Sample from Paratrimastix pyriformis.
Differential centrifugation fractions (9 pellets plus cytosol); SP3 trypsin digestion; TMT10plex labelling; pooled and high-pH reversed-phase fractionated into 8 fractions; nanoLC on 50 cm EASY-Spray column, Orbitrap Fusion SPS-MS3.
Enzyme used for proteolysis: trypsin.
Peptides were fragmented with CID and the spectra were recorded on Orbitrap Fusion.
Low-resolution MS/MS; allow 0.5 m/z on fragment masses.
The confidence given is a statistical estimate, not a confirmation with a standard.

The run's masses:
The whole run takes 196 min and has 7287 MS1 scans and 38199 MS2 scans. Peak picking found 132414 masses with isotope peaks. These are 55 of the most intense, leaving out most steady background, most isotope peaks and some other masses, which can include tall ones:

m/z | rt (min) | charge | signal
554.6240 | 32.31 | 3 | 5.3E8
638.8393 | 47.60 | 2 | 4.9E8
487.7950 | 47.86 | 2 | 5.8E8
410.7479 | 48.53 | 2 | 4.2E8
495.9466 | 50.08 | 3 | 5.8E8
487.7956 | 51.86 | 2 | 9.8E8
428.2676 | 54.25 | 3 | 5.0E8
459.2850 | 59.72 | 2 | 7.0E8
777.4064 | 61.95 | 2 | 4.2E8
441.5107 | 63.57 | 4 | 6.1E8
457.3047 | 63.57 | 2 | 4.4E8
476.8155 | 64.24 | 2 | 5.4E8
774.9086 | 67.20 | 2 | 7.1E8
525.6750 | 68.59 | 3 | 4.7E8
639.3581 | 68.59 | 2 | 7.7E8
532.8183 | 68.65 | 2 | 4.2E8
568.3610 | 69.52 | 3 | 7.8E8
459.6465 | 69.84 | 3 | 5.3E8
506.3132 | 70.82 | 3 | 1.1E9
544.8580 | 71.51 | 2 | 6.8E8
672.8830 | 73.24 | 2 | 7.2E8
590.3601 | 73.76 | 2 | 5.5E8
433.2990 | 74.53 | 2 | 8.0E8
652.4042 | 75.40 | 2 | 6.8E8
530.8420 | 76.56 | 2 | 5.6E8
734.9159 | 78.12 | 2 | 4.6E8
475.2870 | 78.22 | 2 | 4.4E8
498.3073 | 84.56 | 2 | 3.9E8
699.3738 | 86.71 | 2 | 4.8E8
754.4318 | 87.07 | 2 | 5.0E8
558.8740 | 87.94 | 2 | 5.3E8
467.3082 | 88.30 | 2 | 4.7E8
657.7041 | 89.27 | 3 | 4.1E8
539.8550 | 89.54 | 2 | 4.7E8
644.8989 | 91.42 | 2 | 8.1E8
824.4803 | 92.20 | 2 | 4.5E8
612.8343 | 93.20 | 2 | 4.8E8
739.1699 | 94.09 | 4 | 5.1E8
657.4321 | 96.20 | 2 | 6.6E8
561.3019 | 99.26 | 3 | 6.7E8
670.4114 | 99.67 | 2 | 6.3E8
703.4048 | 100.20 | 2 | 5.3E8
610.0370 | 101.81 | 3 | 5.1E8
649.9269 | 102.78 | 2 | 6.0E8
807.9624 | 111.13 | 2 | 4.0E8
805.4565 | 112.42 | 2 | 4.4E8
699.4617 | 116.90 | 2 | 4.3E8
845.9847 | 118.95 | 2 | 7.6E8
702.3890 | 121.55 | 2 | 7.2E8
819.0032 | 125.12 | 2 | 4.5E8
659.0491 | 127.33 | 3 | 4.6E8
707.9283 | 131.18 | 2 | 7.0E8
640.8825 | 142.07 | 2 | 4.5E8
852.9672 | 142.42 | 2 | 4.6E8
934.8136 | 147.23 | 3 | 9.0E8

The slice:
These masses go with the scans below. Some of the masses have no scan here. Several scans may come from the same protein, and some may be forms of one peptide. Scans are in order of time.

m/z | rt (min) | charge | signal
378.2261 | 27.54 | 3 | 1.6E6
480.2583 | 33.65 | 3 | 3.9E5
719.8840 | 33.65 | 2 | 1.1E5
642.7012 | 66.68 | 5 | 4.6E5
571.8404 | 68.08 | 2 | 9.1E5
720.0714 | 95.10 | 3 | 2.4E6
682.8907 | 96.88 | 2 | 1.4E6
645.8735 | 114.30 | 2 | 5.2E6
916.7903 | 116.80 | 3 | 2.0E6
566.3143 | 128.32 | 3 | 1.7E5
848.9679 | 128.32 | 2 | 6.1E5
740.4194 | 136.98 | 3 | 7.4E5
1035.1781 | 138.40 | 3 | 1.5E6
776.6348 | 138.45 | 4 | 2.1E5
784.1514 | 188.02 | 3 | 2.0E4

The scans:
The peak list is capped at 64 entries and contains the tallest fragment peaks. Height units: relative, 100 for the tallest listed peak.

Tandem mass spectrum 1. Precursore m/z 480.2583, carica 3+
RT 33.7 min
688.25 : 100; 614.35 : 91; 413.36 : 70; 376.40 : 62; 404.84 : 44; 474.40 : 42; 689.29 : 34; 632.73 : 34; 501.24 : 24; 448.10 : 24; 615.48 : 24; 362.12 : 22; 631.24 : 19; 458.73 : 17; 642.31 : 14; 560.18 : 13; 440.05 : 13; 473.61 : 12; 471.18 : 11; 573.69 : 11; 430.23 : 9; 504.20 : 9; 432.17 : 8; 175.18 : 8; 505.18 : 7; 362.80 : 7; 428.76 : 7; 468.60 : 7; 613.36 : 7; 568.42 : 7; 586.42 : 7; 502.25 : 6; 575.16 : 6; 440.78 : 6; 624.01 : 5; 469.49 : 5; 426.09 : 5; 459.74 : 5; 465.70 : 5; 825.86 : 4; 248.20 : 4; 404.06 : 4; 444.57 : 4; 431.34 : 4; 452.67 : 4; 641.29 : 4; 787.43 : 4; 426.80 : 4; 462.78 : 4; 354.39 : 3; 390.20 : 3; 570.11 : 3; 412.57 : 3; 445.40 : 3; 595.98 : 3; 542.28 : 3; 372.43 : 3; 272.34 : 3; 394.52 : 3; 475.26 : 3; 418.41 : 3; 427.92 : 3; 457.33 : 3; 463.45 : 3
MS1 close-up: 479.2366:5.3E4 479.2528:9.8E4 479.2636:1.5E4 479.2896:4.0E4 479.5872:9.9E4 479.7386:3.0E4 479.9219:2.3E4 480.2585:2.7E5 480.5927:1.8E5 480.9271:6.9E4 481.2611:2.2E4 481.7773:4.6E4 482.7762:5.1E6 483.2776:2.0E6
Candidate: [+229.1629]-AEALHGAQQER
Assignment confidence: 99%
Protein: Uncharacterized protein (PAPYR_6727, A0ABQ8UK83)
Labelled peaks:
688.25 : 100 = y6; 614.35 : 91 = b4; 413.36 : 70 = y7^2; 376.40 : 62 = b5^2; 404.84 : 44 = b6^2; 474.40 : 42 = prec-H2O^3; 689.29 : 34 = y6+i; 632.73 : 34 = b10^2; 501.24 : 24 = b3; 448.10 : 24 = n/a; 615.48 : 24 = b4+i; 362.12 : 22 = n/a; 631.24 : 19 = y5; 458.73 : 17 = n/a; 642.31 : 14 = n/a; 560.18 : 13 = y4; 440.05 : 13 = b7^2; 473.61 : 12 = n/a; 471.18 : 11 = n/a; 573.69 : 11 = n/a; 430.23 : 9 = b2; 504.20 : 9 = b8^2; 432.17 : 8 = y3; 175.18 : 8 = y1; 505.18 : 7 = n/a; 362.80 : 7 = n/a; 428.76 : 7 = n/a; 468.60 : 7 = n/a; 613.36 : 7 = n/a; 568.42 : 7 = n/a; 586.42 : 7 = n/a; 502.25 : 6 = b3+i; 575.16 : 6 = n/a; 440.78 : 6 = n/a; 624.01 : 5 = n/a; 469.49 : 5 = n/a; 426.09 : 5 = n/a; 459.74 : 5 = n/a; 465.70 : 5 = n/a; 825.86 : 4 = n/a; 248.20 : 4 = n/a; 404.06 : 4 = n/a; 444.57 : 4 = n/a; 431.34 : 4 = n/a; 452.67 : 4 = n/a; 641.29 : 4 = n/a; 787.43 : 4 = n/a; 426.80 : 4 = n/a; 462.78 : 4 = n/a; 354.39 : 3 = n/a; 390.20 : 3 = n/a; 570.11 : 3 = n/a; 412.57 : 3 = n/a; 445.40 : 3 = n/a; 595.98 : 3 = n/a; 542.28 : 3 = n/a; 372.43 : 3 = n/a; 272.34 : 3 = n/a; 394.52 : 3 = n/a; 475.26 : 3 = n/a; 418.41 : 3 = n/a; 427.92 : 3 = n/a; 457.33 : 3 = n/a; 463.45 : 3 = n/a

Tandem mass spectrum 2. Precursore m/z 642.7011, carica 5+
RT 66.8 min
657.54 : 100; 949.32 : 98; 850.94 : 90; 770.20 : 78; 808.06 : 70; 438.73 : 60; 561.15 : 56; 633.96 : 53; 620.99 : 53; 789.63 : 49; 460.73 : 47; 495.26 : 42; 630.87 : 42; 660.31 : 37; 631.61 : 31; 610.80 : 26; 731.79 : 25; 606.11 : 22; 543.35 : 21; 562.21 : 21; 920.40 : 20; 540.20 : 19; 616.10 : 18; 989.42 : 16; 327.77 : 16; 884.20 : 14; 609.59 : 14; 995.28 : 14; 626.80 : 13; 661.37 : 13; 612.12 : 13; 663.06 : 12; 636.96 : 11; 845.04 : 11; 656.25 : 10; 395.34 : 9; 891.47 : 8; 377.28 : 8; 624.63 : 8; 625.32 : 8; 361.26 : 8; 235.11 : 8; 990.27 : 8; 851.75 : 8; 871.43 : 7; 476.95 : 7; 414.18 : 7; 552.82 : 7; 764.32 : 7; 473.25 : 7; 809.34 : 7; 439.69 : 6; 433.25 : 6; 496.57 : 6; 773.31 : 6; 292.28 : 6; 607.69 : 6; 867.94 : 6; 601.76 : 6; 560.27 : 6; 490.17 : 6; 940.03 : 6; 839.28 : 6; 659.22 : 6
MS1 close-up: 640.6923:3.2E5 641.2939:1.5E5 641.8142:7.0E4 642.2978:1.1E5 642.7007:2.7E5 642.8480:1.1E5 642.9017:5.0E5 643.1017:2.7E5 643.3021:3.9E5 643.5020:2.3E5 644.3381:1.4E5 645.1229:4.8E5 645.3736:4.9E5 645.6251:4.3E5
Candidate: [+229.1629]-MVTVEIDGDHPDNEDPHPHNAVAEGER
Assignment confidence: 99%
Protein: ADP-sugar pyrophosphatase (PAPYR_3045, A0ABQ8UQL0)
Labelled peaks:
657.54 : 100 = y12^2; 949.32 : 98 = b15^2; 850.94 : 90 = y23^3 or b21^3; 770.20 : 78 = y21^3 or b12^2; 808.06 : 70 = y22^3; 438.73 : 60 = n/a; 561.15 : 56 = y5; 633.96 : 53 = n/a; 620.99 : 53 = n/a; 789.63 : 49 = n/a; 460.73 : 47 = n/a; 495.26 : 42 = n/a; 630.87 : 42 = n/a; 660.31 : 37 = y6 or b4; 631.61 : 31 = n/a; 610.80 : 26 = n/a; 731.79 : 25 = y20^3; 606.11 : 22 = n/a; 543.35 : 21 = b3-H2O or y5-H2O; 562.21 : 21 = y5+i; 920.40 : 20 = n/a; 540.20 : 19 = y10^2; 616.10 : 18 = n/a; 989.42 : 16 = n/a; 327.77 : 16 = n/a; 884.20 : 14 = n/a; 609.59 : 14 = n/a; 995.28 : 14 = n/a; 626.80 : 13 = n/a; 661.37 : 13 = n/a; 612.12 : 13 = n/a; 663.06 : 12 = n/a; 636.96 : 11 = n/a; 845.04 : 11 = n/a; 656.25 : 10 = n/a; 395.34 : 9 = b5^2; 891.47 : 8 = b14^2; 377.28 : 8 = n/a; 624.63 : 8 = n/a; 625.32 : 8 = n/a; 361.26 : 8 = n/a; 235.11 : 8 = n/a; 990.27 : 8 = n/a; 851.75 : 8 = n/a; 871.43 : 7 = n/a; 476.95 : 7 = n/a; 414.18 : 7 = n/a; 552.82 : 7 = n/a; 764.32 : 7 = n/a; 473.25 : 7 = y4-NH3; 809.34 : 7 = n/a; 439.69 : 6 = n/a; 433.25 : 6 = n/a; 496.57 : 6 = n/a; 773.31 : 6 = n/a; 292.28 : 6 = n/a; 607.69 : 6 = n/a; 867.94 : 6 = n/a; 601.76 : 6 = n/a; 560.27 : 6 = n/a; 490.17 : 6 = y4; 940.03 : 6 = n/a; 839.28 : 6 = n/a; 659.22 : 6 = n/a

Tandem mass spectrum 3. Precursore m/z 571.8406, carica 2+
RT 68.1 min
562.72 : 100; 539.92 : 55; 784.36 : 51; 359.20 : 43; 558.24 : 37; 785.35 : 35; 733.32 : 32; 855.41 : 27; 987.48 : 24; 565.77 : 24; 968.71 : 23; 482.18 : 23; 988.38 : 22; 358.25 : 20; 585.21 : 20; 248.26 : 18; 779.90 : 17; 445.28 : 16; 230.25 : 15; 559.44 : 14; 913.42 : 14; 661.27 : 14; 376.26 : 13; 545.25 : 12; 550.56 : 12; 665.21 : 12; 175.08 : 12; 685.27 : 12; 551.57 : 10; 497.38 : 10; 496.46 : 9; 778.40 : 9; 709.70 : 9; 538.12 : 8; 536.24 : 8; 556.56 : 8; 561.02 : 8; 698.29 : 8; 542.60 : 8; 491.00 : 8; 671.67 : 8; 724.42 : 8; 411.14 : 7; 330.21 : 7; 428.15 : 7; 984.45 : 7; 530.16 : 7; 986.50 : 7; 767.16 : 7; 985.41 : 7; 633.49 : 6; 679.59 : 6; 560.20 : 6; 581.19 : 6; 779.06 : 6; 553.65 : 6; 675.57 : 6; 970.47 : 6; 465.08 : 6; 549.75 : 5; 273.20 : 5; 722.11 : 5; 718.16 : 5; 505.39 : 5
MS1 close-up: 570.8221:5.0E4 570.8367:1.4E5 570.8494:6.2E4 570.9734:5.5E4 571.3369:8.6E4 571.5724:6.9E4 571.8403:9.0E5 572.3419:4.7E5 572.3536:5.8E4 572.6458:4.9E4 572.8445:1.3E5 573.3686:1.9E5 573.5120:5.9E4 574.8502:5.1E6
Candidate: [+229.1629]-QSLPEALR
Assignment confidence: 99%
Protein: G-patch domain-containing protein (PAPYR_344, A0ABQ8UZT8)
Labelled peaks:
562.72 : 100 = prec-H2O^2; 539.92 : 55 = n/a; 784.36 : 51 = b5; 359.20 : 43 = y3; 558.24 : 37 = b3; 785.35 : 35 = y7; 733.32 : 32 = n/a; 855.41 : 27 = b6; 987.48 : 24 = n/a; 565.77 : 24 = n/a; 968.71 : 23 = n/a; 482.18 : 23 = n/a; 988.38 : 22 = n/a; 358.25 : 20 = b1; 585.21 : 20 = y5; 248.26 : 18 = n/a; 779.90 : 17 = n/a; 445.28 : 16 = b2; 230.25 : 15 = n/a; 559.44 : 14 = b3+i; 913.42 : 14 = n/a; 661.27 : 14 = n/a; 376.26 : 13 = n/a; 545.25 : 12 = n/a; 550.56 : 12 = n/a; 665.21 : 12 = n/a; 175.08 : 12 = y1; 685.27 : 12 = n/a; 551.57 : 10 = n/a; 497.38 : 10 = n/a; 496.46 : 9 = n/a; 778.40 : 9 = n/a; 709.70 : 9 = n/a; 538.12 : 8 = n/a; 536.24 : 8 = n/a; 556.56 : 8 = n/a; 561.02 : 8 = n/a; 698.29 : 8 = y6; 542.60 : 8 = n/a; 491.00 : 8 = n/a; 671.67 : 8 = n/a; 724.42 : 8 = n/a; 411.14 : 7 = n/a; 330.21 : 7 = a1; 428.15 : 7 = b2-NH3; 984.45 : 7 = n/a; 530.16 : 7 = n/a; 986.50 : 7 = n/a; 767.16 : 7 = n/a; 985.41 : 7 = n/a; 633.49 : 6 = n/a; 679.59 : 6 = n/a; 560.20 : 6 = n/a; 581.19 : 6 = n/a; 779.06 : 6 = n/a; 553.65 : 6 = n/a; 675.57 : 6 = n/a; 970.47 : 6 = n/a; 465.08 : 6 = n/a; 549.75 : 5 = n/a; 273.20 : 5 = n/a; 722.11 : 5 = n/a; 718.16 : 5 = n/a; 505.39 : 5 = n/a

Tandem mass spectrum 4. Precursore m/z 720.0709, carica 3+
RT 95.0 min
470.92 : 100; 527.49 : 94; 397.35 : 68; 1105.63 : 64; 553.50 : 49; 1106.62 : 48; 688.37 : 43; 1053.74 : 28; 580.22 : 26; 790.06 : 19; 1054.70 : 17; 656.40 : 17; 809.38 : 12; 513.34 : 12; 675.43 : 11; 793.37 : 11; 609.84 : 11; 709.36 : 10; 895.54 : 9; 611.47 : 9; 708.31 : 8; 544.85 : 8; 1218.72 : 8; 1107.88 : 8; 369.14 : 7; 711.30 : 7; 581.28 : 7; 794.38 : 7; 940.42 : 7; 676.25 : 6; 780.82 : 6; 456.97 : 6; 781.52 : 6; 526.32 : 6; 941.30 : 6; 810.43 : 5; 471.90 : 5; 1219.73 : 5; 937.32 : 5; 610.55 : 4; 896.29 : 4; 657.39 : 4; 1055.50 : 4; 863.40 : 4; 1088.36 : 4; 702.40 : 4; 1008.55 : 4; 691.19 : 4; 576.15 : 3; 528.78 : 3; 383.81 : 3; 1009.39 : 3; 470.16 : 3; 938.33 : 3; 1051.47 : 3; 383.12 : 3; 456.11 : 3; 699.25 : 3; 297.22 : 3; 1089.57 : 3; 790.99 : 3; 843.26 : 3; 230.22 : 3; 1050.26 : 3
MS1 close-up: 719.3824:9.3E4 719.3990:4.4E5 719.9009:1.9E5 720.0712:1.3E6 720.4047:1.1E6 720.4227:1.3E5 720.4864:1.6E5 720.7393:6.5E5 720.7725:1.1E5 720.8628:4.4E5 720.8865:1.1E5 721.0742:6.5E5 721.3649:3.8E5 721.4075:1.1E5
Candidate: [+229.1629]-LIAEHFLPAQTQPNPPR
Assignment confidence: 99%
Protein: Uncharacterized protein (PAPYR_2411, A0ABQ8UX57)
Labelled peaks:
470.92 : 100 = b6^2; 527.49 : 94 = b3 or b7^2; 397.35 : 68 = b5^2; 1105.63 : 64 = y10; 553.50 : 49 = y10^2; 1106.62 : 48 = y10+i; 688.37 : 43 = n/a; 1053.74 : 28 = b7; 580.22 : 26 = y5; 790.06 : 19 = b12^2; 1054.70 : 17 = b7+i; 656.40 : 17 = b4; 809.38 : 12 = y7; 513.34 : 12 = n/a; 675.43 : 11 = b10^2; 793.37 : 11 = b5; 609.84 : 11 = y11^2; 709.36 : 10 = n/a; 895.54 : 9 = b14^2; 611.47 : 9 = b9^2; 708.31 : 8 = y6; 544.85 : 8 = y14^3 or y10-NH3^2; 1218.72 : 8 = y11; 1107.88 : 8 = n/a; 369.14 : 7 = y3; 711.30 : 7 = n/a; 581.28 : 7 = y5+i; 794.38 : 7 = b5+i; 940.42 : 7 = b6; 676.25 : 6 = n/a; 780.82 : 6 = n/a; 456.97 : 6 = n/a; 781.52 : 6 = n/a; 526.32 : 6 = n/a; 941.30 : 6 = n/a; 810.43 : 5 = y7+i; 471.90 : 5 = n/a; 1219.73 : 5 = y11+i; 937.32 : 5 = y8; 610.55 : 4 = n/a; 896.29 : 4 = n/a; 657.39 : 4 = b4+i; 1055.50 : 4 = n/a; 863.40 : 4 = n/a; 1088.36 : 4 = n/a; 702.40 : 4 = n/a; 1008.55 : 4 = y9; 691.19 : 4 = n/a; 576.15 : 3 = n/a; 528.78 : 3 = n/a; 383.81 : 3 = n/a; 1009.39 : 3 = n/a; 470.16 : 3 = n/a; 938.33 : 3 = y8+i; 1051.47 : 3 = n/a; 383.12 : 3 = n/a; 456.11 : 3 = n/a; 699.25 : 3 = n/a; 297.22 : 3 = n/a; 1089.57 : 3 = n/a; 790.99 : 3 = n/a; 843.26 : 3 = n/a; 230.22 : 3 = n/a; 1050.26 : 3 = n/a

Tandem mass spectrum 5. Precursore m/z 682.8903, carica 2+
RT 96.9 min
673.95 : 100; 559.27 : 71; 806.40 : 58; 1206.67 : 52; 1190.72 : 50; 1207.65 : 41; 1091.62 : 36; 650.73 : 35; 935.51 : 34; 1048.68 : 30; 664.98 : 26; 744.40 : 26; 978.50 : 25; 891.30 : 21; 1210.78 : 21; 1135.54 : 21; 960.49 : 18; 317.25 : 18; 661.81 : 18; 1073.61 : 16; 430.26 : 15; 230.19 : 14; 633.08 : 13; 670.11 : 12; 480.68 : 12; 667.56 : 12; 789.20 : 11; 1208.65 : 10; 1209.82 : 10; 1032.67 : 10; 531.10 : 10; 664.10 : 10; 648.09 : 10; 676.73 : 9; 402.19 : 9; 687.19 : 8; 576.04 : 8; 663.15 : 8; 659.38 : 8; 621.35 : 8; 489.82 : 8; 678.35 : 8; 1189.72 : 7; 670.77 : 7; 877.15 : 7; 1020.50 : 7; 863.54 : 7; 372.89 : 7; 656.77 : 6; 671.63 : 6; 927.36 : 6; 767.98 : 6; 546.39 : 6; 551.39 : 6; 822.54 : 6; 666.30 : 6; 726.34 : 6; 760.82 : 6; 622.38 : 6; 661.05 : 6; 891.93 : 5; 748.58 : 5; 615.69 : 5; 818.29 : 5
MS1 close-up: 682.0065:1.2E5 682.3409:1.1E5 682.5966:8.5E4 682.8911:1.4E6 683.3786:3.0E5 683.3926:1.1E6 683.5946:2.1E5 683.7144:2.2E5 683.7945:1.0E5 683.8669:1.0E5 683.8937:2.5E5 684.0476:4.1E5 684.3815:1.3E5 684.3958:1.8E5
Candidate: none found

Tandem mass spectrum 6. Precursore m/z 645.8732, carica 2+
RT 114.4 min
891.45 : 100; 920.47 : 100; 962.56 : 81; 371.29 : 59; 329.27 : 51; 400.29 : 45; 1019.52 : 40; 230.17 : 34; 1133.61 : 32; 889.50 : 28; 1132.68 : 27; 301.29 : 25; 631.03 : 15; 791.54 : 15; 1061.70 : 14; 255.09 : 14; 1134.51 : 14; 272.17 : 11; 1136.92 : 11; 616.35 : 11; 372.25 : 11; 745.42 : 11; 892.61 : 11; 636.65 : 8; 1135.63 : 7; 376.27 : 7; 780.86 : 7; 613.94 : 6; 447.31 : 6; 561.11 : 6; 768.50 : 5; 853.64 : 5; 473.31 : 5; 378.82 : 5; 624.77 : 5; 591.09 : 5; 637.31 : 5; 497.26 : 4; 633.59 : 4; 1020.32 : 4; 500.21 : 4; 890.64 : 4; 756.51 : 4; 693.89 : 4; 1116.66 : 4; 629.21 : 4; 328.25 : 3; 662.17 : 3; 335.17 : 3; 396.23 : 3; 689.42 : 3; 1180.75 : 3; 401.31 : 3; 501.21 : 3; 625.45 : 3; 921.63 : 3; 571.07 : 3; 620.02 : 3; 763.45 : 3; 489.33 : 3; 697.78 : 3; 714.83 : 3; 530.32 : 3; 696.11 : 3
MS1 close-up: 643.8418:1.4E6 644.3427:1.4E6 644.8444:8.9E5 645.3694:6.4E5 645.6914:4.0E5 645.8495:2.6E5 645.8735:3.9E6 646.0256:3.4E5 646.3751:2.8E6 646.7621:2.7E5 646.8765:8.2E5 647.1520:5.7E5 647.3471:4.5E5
Candidate: [+229.1629]-VAPFFEVPR
Assignment confidence: 99%
Protein: CEP76/DRC7 peptidase-like domain-containing protein (PAPYR_9500, A0ABQ8UD07)
Labelled peaks:
891.45 : 100 = y7; 920.47 : 100 = b6; 962.56 : 81 = y8; 371.29 : 59 = y3; 329.27 : 51 = b1; 400.29 : 45 = b2; 1019.52 : 40 = b7; 230.17 : 34 = n/a; 1133.61 : 32 = n/a; 889.50 : 28 = n/a; 1132.68 : 27 = n/a; 301.29 : 25 = a1; 631.03 : 15 = n/a; 791.54 : 15 = b5; 1061.70 : 14 = n/a; 255.09 : 14 = y2-NH3; 1134.51 : 14 = n/a; 272.17 : 11 = y2; 1136.92 : 11 = n/a; 616.35 : 11 = a4; 372.25 : 11 = n/a; 745.42 : 11 = n/a; 892.61 : 11 = y7+i; 636.65 : 8 = prec-H2O^2; 1135.63 : 7 = n/a; 376.27 : 7 = n/a; 780.86 : 7 = n/a; 613.94 : 6 = n/a; 447.31 : 6 = n/a; 561.11 : 6 = n/a; 768.50 : 5 = n/a; 853.64 : 5 = n/a; 473.31 : 5 = n/a; 378.82 : 5 = n/a; 624.77 : 5 = n/a; 591.09 : 5 = n/a; 637.31 : 5 = n/a; 497.26 : 4 = b3; 633.59 : 4 = n/a; 1020.32 : 4 = b7+i; 500.21 : 4 = y4; 890.64 : 4 = n/a; 756.51 : 4 = n/a; 693.89 : 4 = n/a; 1116.66 : 4 = b8; 629.21 : 4 = n/a; 328.25 : 3 = n/a; 662.17 : 3 = n/a; 335.17 : 3 = n/a; 396.23 : 3 = n/a; 689.42 : 3 = n/a; 1180.75 : 3 = n/a; 401.31 : 3 = b2+i; 501.21 : 3 = n/a; 625.45 : 3 = n/a; 921.63 : 3 = b6+i; 571.07 : 3 = n/a; 620.02 : 3 = n/a; 763.45 : 3 = a5; 489.33 : 3 = n/a; 697.78 : 3 = n/a; 714.83 : 3 = n/a; 530.32 : 3 = n/a; 696.11 : 3 = n/a

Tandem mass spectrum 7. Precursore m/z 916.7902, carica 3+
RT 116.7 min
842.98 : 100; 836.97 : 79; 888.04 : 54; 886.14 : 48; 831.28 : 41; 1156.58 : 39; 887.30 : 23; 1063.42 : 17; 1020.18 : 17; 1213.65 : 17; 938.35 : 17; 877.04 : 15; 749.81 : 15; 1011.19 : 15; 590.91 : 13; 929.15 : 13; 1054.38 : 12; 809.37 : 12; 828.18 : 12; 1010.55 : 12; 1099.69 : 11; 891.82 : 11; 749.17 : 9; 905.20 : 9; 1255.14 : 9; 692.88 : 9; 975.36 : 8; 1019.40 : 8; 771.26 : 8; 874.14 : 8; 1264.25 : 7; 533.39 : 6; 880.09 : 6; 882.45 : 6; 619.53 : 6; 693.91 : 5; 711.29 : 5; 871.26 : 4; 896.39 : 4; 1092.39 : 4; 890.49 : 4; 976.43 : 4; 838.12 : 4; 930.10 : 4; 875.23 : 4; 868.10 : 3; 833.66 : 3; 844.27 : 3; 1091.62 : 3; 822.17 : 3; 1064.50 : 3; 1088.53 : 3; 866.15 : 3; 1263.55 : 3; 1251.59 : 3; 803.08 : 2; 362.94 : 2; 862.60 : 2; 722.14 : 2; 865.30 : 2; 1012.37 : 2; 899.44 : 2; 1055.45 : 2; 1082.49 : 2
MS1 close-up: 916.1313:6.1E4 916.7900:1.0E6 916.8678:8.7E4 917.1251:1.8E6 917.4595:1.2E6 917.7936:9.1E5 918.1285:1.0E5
Candidate: [+229.1629]-K[+229.1629]HPEDDGFLYITYSGENTFG
Assignment confidence: 99%
Protein: Autophagy-related protein (PAPYR_13373, A0ABQ8U571)
Labelled peaks:
842.98 : 100 = b18^3; 836.97 : 79 = n/a; 888.04 : 54 = n/a; 886.14 : 48 = n/a; 831.28 : 41 = b10^2; 1156.58 : 39 = b16^2; 887.30 : 23 = n/a; 1063.42 : 17 = b14^2; 1020.18 : 17 = n/a; 1213.65 : 17 = n/a; 938.35 : 17 = b12^2; 877.04 : 15 = n/a; 749.81 : 15 = b9^2; 1011.19 : 15 = n/a; 590.91 : 13 = b6^2; 929.15 : 13 = b12-H2O^2; 1054.38 : 12 = n/a; 809.37 : 12 = b17^3; 828.18 : 12 = n/a; 1010.55 : 12 = b13-H2O^2; 1099.69 : 11 = n/a; 891.82 : 11 = b19^3; 749.17 : 9 = n/a; 905.20 : 9 = n/a; 1255.14 : 9 = n/a; 692.88 : 9 = b8^2; 975.36 : 8 = y9; 1019.40 : 8 = n/a; 771.26 : 8 = n/a; 874.14 : 8 = n/a; 1264.25 : 7 = n/a; 533.39 : 6 = b5^2; 880.09 : 6 = n/a; 882.45 : 6 = n/a; 619.53 : 6 = n/a; 693.91 : 5 = n/a; 711.29 : 5 = y7; 871.26 : 4 = n/a; 896.39 : 4 = n/a; 1092.39 : 4 = n/a; 890.49 : 4 = n/a; 976.43 : 4 = y9+i; 838.12 : 4 = n/a; 930.10 : 4 = n/a; 875.23 : 4 = n/a; 868.10 : 3 = n/a; 833.66 : 3 = n/a; 844.27 : 3 = n/a; 1091.62 : 3 = b15^2; 822.17 : 3 = n/a; 1064.50 : 3 = n/a; 1088.53 : 3 = y10; 866.15 : 3 = n/a; 1263.55 : 3 = b18^2; 1251.59 : 3 = y11; 803.08 : 2 = n/a; 362.94 : 2 = b2^2; 862.60 : 2 = n/a; 722.14 : 2 = n/a; 865.30 : 2 = n/a; 1012.37 : 2 = n/a; 899.44 : 2 = n/a; 1055.45 : 2 = n/a; 1082.49 : 2 = n/a

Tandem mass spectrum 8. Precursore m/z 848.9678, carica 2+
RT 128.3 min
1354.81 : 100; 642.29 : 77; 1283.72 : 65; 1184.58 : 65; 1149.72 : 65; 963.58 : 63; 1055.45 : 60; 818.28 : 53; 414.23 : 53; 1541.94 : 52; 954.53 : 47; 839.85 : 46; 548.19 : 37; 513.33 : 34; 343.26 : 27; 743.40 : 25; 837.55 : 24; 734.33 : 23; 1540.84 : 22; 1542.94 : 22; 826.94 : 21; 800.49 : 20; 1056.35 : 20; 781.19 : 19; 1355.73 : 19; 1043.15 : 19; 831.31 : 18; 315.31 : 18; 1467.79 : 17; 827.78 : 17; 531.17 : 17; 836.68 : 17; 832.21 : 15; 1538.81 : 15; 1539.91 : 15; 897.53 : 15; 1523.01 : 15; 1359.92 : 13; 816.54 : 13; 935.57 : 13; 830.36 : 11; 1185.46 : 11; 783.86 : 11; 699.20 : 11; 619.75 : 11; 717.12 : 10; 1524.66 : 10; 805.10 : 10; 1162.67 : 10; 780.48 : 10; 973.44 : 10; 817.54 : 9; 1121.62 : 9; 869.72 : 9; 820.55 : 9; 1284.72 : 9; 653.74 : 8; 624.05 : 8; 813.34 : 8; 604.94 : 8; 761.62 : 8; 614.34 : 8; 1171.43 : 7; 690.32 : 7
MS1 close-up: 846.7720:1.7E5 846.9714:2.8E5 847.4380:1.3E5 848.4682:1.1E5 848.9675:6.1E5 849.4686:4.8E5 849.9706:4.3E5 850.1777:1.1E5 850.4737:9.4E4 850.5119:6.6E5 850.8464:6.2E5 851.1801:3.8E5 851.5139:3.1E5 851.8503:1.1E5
Candidate: [+229.1629]-LAVQ[+0.9840]TGYWPLYR
Assignment confidence: 99%
Protein: Pyruvate:ferredoxin oxidoreductase (PAPYR_13313, A0ABQ8U3Y7)
Labelled peaks:
1354.81 : 100 = y11; 642.29 : 77 = b4 or y10^2; 1283.72 : 65 = y10; 1184.58 : 65 = y9; 1149.72 : 65 = b8; 963.58 : 63 = b7; 1055.45 : 60 = y8; 818.28 : 53 = n/a; 414.23 : 53 = b2; 1541.94 : 52 = n/a; 954.53 : 47 = y7; 839.85 : 46 = prec-H2O^2; 548.19 : 37 = y4; 513.33 : 34 = b3; 343.26 : 27 = b1; 743.40 : 25 = b5; 837.55 : 24 = n/a; 734.33 : 23 = y5; 1540.84 : 22 = n/a; 1542.94 : 22 = n/a; 826.94 : 21 = n/a; 800.49 : 20 = b6; 1056.35 : 20 = y8+i; 781.19 : 19 = n/a; 1355.73 : 19 = y11+i; 1043.15 : 19 = n/a; 831.31 : 18 = n/a; 315.31 : 18 = a1; 1467.79 : 17 = n/a; 827.78 : 17 = n/a; 531.17 : 17 = n/a; 836.68 : 17 = n/a; 832.21 : 15 = n/a; 1538.81 : 15 = n/a; 1539.91 : 15 = n/a; 897.53 : 15 = y6; 1523.01 : 15 = b11; 1359.92 : 13 = b10; 816.54 : 13 = n/a; 935.57 : 13 = a7; 830.36 : 11 = n/a; 1185.46 : 11 = y9+i; 783.86 : 11 = n/a; 699.20 : 11 = n/a; 619.75 : 11 = n/a; 717.12 : 10 = n/a; 1524.66 : 10 = n/a; 805.10 : 10 = n/a; 1162.67 : 10 = n/a; 780.48 : 10 = n/a; 973.44 : 10 = n/a; 817.54 : 9 = n/a; 1121.62 : 9 = a8; 869.72 : 9 = n/a; 820.55 : 9 = n/a; 1284.72 : 9 = y10+i; 653.74 : 8 = n/a; 624.05 : 8 = n/a; 813.34 : 8 = n/a; 604.94 : 8 = n/a; 761.62 : 8 = n/a; 614.34 : 8 = a4; 1171.43 : 7 = n/a; 690.32 : 7 = n/a

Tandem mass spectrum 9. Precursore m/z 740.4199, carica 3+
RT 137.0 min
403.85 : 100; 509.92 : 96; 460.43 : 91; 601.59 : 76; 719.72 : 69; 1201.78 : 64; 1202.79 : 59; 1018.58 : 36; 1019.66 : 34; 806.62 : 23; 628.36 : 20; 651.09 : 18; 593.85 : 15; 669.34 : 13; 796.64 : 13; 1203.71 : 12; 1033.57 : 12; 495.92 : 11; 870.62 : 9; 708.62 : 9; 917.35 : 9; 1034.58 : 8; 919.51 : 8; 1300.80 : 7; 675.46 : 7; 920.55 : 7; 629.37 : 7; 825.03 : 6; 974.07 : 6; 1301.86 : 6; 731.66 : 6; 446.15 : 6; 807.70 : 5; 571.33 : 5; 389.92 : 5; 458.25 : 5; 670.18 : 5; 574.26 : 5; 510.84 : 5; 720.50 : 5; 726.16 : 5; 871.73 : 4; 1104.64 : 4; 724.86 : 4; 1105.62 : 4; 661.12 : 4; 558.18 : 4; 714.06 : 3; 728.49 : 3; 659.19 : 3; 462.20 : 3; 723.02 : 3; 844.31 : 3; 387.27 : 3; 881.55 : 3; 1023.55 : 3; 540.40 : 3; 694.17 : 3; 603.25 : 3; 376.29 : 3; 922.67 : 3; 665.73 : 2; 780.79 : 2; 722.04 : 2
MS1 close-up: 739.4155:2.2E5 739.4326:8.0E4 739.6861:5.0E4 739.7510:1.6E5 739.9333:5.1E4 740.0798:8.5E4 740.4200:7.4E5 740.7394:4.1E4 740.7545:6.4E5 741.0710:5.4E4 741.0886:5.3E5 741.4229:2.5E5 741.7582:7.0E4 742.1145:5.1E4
Candidate: [+229.1629]-FYEHIVPAYEIGIALVR
Assignment confidence: 99%
Protein: RING-type domain-containing protein (PAPYR_9085, A0ABQ8U980)
Labelled peaks:
403.85 : 100 = b4^2; 509.92 : 96 = b6^2; 460.43 : 91 = b5^2; 601.59 : 76 = y11^2; 719.72 : 69 = n/a; 1201.78 : 64 = y11; 1202.79 : 59 = y11+i; 1018.58 : 36 = b6; 1019.66 : 34 = n/a; 806.62 : 23 = b4; 628.36 : 20 = y6; 651.09 : 18 = y12^2; 593.85 : 15 = b8^2; 669.34 : 13 = b3; 796.64 : 13 = b11^2; 1203.71 : 12 = n/a; 1033.57 : 12 = y9; 495.92 : 11 = n/a; 870.62 : 9 = y8; 708.62 : 9 = n/a; 917.35 : 9 = b14^2; 1034.58 : 8 = y9+i; 919.51 : 8 = b5; 1300.80 : 7 = y12; 675.46 : 7 = b9^2; 920.55 : 7 = n/a; 629.37 : 7 = y6+i; 825.03 : 6 = b12^2; 974.07 : 6 = n/a; 1301.86 : 6 = y12+i; 731.66 : 6 = n/a; 446.15 : 6 = n/a; 807.70 : 5 = b4+i; 571.33 : 5 = y5; 389.92 : 5 = n/a; 458.25 : 5 = y4; 670.18 : 5 = b3+i; 574.26 : 5 = n/a; 510.84 : 5 = n/a; 720.50 : 5 = n/a; 726.16 : 5 = n/a; 871.73 : 4 = y8+i; 1104.64 : 4 = y10; 724.86 : 4 = n/a; 1105.62 : 4 = n/a; 661.12 : 4 = n/a; 558.18 : 4 = n/a; 714.06 : 3 = n/a; 728.49 : 3 = n/a; 659.19 : 3 = n/a; 462.20 : 3 = n/a; 723.02 : 3 = n/a; 844.31 : 3 = n/a; 387.27 : 3 = y3; 881.55 : 3 = b13^2; 1023.55 : 3 = n/a; 540.40 : 3 = b2; 694.17 : 3 = n/a; 603.25 : 3 = n/a; 376.29 : 3 = n/a; 922.67 : 3 = n/a; 665.73 : 2 = n/a; 780.79 : 2 = n/a; 722.04 : 2 = n/a

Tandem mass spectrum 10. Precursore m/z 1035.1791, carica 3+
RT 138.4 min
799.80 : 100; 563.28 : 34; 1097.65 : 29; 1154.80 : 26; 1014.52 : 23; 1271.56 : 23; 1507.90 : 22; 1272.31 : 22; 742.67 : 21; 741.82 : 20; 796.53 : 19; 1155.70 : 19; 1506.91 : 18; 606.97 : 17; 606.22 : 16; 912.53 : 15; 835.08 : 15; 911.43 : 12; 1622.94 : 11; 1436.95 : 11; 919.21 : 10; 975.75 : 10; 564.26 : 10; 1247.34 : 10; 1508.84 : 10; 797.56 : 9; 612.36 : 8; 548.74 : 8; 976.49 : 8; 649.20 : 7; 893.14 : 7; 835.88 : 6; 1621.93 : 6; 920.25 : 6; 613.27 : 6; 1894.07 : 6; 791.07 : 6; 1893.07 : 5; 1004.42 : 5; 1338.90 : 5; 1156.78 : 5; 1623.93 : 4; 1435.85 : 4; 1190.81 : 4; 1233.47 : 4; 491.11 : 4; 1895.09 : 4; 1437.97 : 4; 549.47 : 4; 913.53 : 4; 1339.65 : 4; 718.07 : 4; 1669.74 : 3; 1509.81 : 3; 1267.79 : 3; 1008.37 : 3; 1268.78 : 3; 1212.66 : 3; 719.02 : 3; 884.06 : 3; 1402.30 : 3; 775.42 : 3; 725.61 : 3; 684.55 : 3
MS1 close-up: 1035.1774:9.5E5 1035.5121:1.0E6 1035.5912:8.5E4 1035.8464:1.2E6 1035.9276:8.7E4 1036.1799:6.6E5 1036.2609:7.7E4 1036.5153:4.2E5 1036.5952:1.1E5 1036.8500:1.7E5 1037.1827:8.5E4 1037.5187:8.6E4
Candidate: [+229.1629]-AFDFRDDDGVDDAPALGADDALPVIAGR
Assignment confidence: 99%
Protein: CEP76/DRC7 peptidase-like domain-containing protein (PAPYR_9500, A0ABQ8UD07)
Labelled peaks:
799.80 : 100 = b12^2; 563.28 : 34 = b3; 1097.65 : 29 = y11; 1154.80 : 26 = y12 or b20^2; 1014.52 : 23 = n/a; 1271.56 : 23 = y25^2; 1507.90 : 22 = n/a; 1272.31 : 22 = n/a; 742.67 : 21 = n/a; 741.82 : 20 = b11^2; 796.53 : 19 = y8; 1155.70 : 19 = n/a; 1506.91 : 18 = y16; 606.97 : 17 = n/a; 606.22 : 16 = b8^2; 912.53 : 15 = n/a; 835.08 : 15 = b13^2; 911.43 : 12 = y9; 1622.94 : 11 = n/a; 1436.95 : 11 = b26^2; 919.21 : 10 = n/a; 975.75 : 10 = b16^2; 564.26 : 10 = b3+i; 1247.34 : 10 = n/a; 1508.84 : 10 = n/a; 797.56 : 9 = y8+i; 612.36 : 8 = y6; 548.74 : 8 = n/a; 976.49 : 8 = n/a; 649.20 : 7 = n/a; 893.14 : 7 = n/a; 835.88 : 6 = n/a; 1621.93 : 6 = y17; 920.25 : 6 = n/a; 613.27 : 6 = n/a; 1894.07 : 6 = y20+i; 791.07 : 6 = n/a; 1893.07 : 5 = y20; 1004.42 : 5 = n/a; 1338.90 : 5 = y14; 1156.78 : 5 = n/a; 1623.93 : 4 = n/a; 1435.85 : 4 = y15; 1190.81 : 4 = n/a; 1233.47 : 4 = n/a; 491.11 : 4 = n/a; 1895.09 : 4 = n/a; 1437.97 : 4 = n/a; 549.47 : 4 = n/a; 913.53 : 4 = n/a; 1339.65 : 4 = n/a; 718.07 : 4 = n/a; 1669.74 : 3 = n/a; 1509.81 : 3 = n/a; 1267.79 : 3 = y13; 1008.37 : 3 = n/a; 1268.78 : 3 = n/a; 1212.66 : 3 = n/a; 719.02 : 3 = n/a; 884.06 : 3 = n/a; 1402.30 : 3 = y27^2; 775.42 : 3 = n/a; 725.61 : 3 = y7; 684.55 : 3 = b10^2

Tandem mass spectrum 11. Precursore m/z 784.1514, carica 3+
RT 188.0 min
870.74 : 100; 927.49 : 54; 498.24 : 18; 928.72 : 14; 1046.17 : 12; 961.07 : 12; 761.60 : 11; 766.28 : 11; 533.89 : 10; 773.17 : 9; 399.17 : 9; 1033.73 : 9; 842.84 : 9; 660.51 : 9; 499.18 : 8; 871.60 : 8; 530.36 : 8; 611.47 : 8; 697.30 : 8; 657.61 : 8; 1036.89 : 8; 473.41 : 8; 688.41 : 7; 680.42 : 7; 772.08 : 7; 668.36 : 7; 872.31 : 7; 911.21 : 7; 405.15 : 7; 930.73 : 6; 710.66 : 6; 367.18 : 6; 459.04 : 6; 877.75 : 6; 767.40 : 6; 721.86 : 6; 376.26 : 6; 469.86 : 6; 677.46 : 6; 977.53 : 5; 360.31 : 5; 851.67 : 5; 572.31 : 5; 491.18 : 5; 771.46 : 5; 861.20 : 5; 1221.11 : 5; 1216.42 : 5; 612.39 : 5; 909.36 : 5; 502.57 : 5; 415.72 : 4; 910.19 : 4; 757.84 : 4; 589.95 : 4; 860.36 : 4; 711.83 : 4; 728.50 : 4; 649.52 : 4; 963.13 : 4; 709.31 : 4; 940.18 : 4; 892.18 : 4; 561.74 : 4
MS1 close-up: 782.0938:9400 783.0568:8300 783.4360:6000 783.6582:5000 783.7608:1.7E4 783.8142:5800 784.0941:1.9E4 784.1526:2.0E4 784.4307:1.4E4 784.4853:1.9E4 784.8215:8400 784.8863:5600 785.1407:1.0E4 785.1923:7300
Candidate: unidentified

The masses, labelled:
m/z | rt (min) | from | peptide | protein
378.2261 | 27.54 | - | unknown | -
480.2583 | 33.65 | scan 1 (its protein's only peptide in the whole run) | [+229.1629]-AEALHGAQQER | Uncharacterized protein (A0ABQ8UK83) (rests on one peptide)
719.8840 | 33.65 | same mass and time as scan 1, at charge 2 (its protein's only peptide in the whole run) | [+229.1629]-AEALHGAQQER | Uncharacterized protein (A0ABQ8UK83) (rests on one peptide)
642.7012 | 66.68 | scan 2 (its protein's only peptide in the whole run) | [+229.1629]-MVTVEIDGDHPDNEDPHPHNAVAEGER | ADP-sugar pyrophosphatase (A0ABQ8UQL0) (rests on one peptide)
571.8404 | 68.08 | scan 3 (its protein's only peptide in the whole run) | [+229.1629]-QSLPEALR | G-patch domain-containing protein (A0ABQ8UZT8) (rests on one peptide)
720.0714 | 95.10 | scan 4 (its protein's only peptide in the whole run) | [+229.1629]-LIAEHFLPAQTQPNPPR | Uncharacterized protein (A0ABQ8UX57) (rests on one peptide)
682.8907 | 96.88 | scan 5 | unknown | -
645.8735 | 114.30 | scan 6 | [+229.1629]-VAPFFEVPR | CEP76/DRC7 peptidase-like domain-containing protein (A0ABQ8UD07)
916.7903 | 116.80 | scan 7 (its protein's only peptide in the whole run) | [+229.1629]-K[+229.1629]HPEDDGFLYITYSGENTFG | Autophagy-related protein (A0ABQ8U571) (rests on one peptide)
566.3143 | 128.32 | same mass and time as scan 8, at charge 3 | [+229.1629]-LAVQ[+0.9840]TGYWPLYR | Pyruvate:ferredoxin oxidoreductase (A0ABQ8U3Y7)
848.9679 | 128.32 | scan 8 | [+229.1629]-LAVQ[+0.9840]TGYWPLYR | Pyruvate:ferredoxin oxidoreductase (A0ABQ8U3Y7)
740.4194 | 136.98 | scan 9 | [+229.1629]-FYEHIVPAYEIGIALVR | RING-type domain-containing protein (A0ABQ8U980)
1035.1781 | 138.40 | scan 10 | [+229.1629]-AFDFRDDDGVDDAPALGADDALPVIAGR | CEP76/DRC7 peptidase-like domain-containing protein (A0ABQ8UD07)
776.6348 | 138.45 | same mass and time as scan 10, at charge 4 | [+229.1629]-AFDFRDDDGVDDAPALGADDALPVIAGR | CEP76/DRC7 peptidase-like domain-containing protein (A0ABQ8UD07)
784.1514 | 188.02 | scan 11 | unknown | -

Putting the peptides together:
- Scans 6 and 10: 2 peptides of CEP76/DRC7 peptidase-like domain-containing protein (PAPYR_9500, A0ABQ8UD07). These scans cover residues 116-143 and 354-362 of its 464 residues.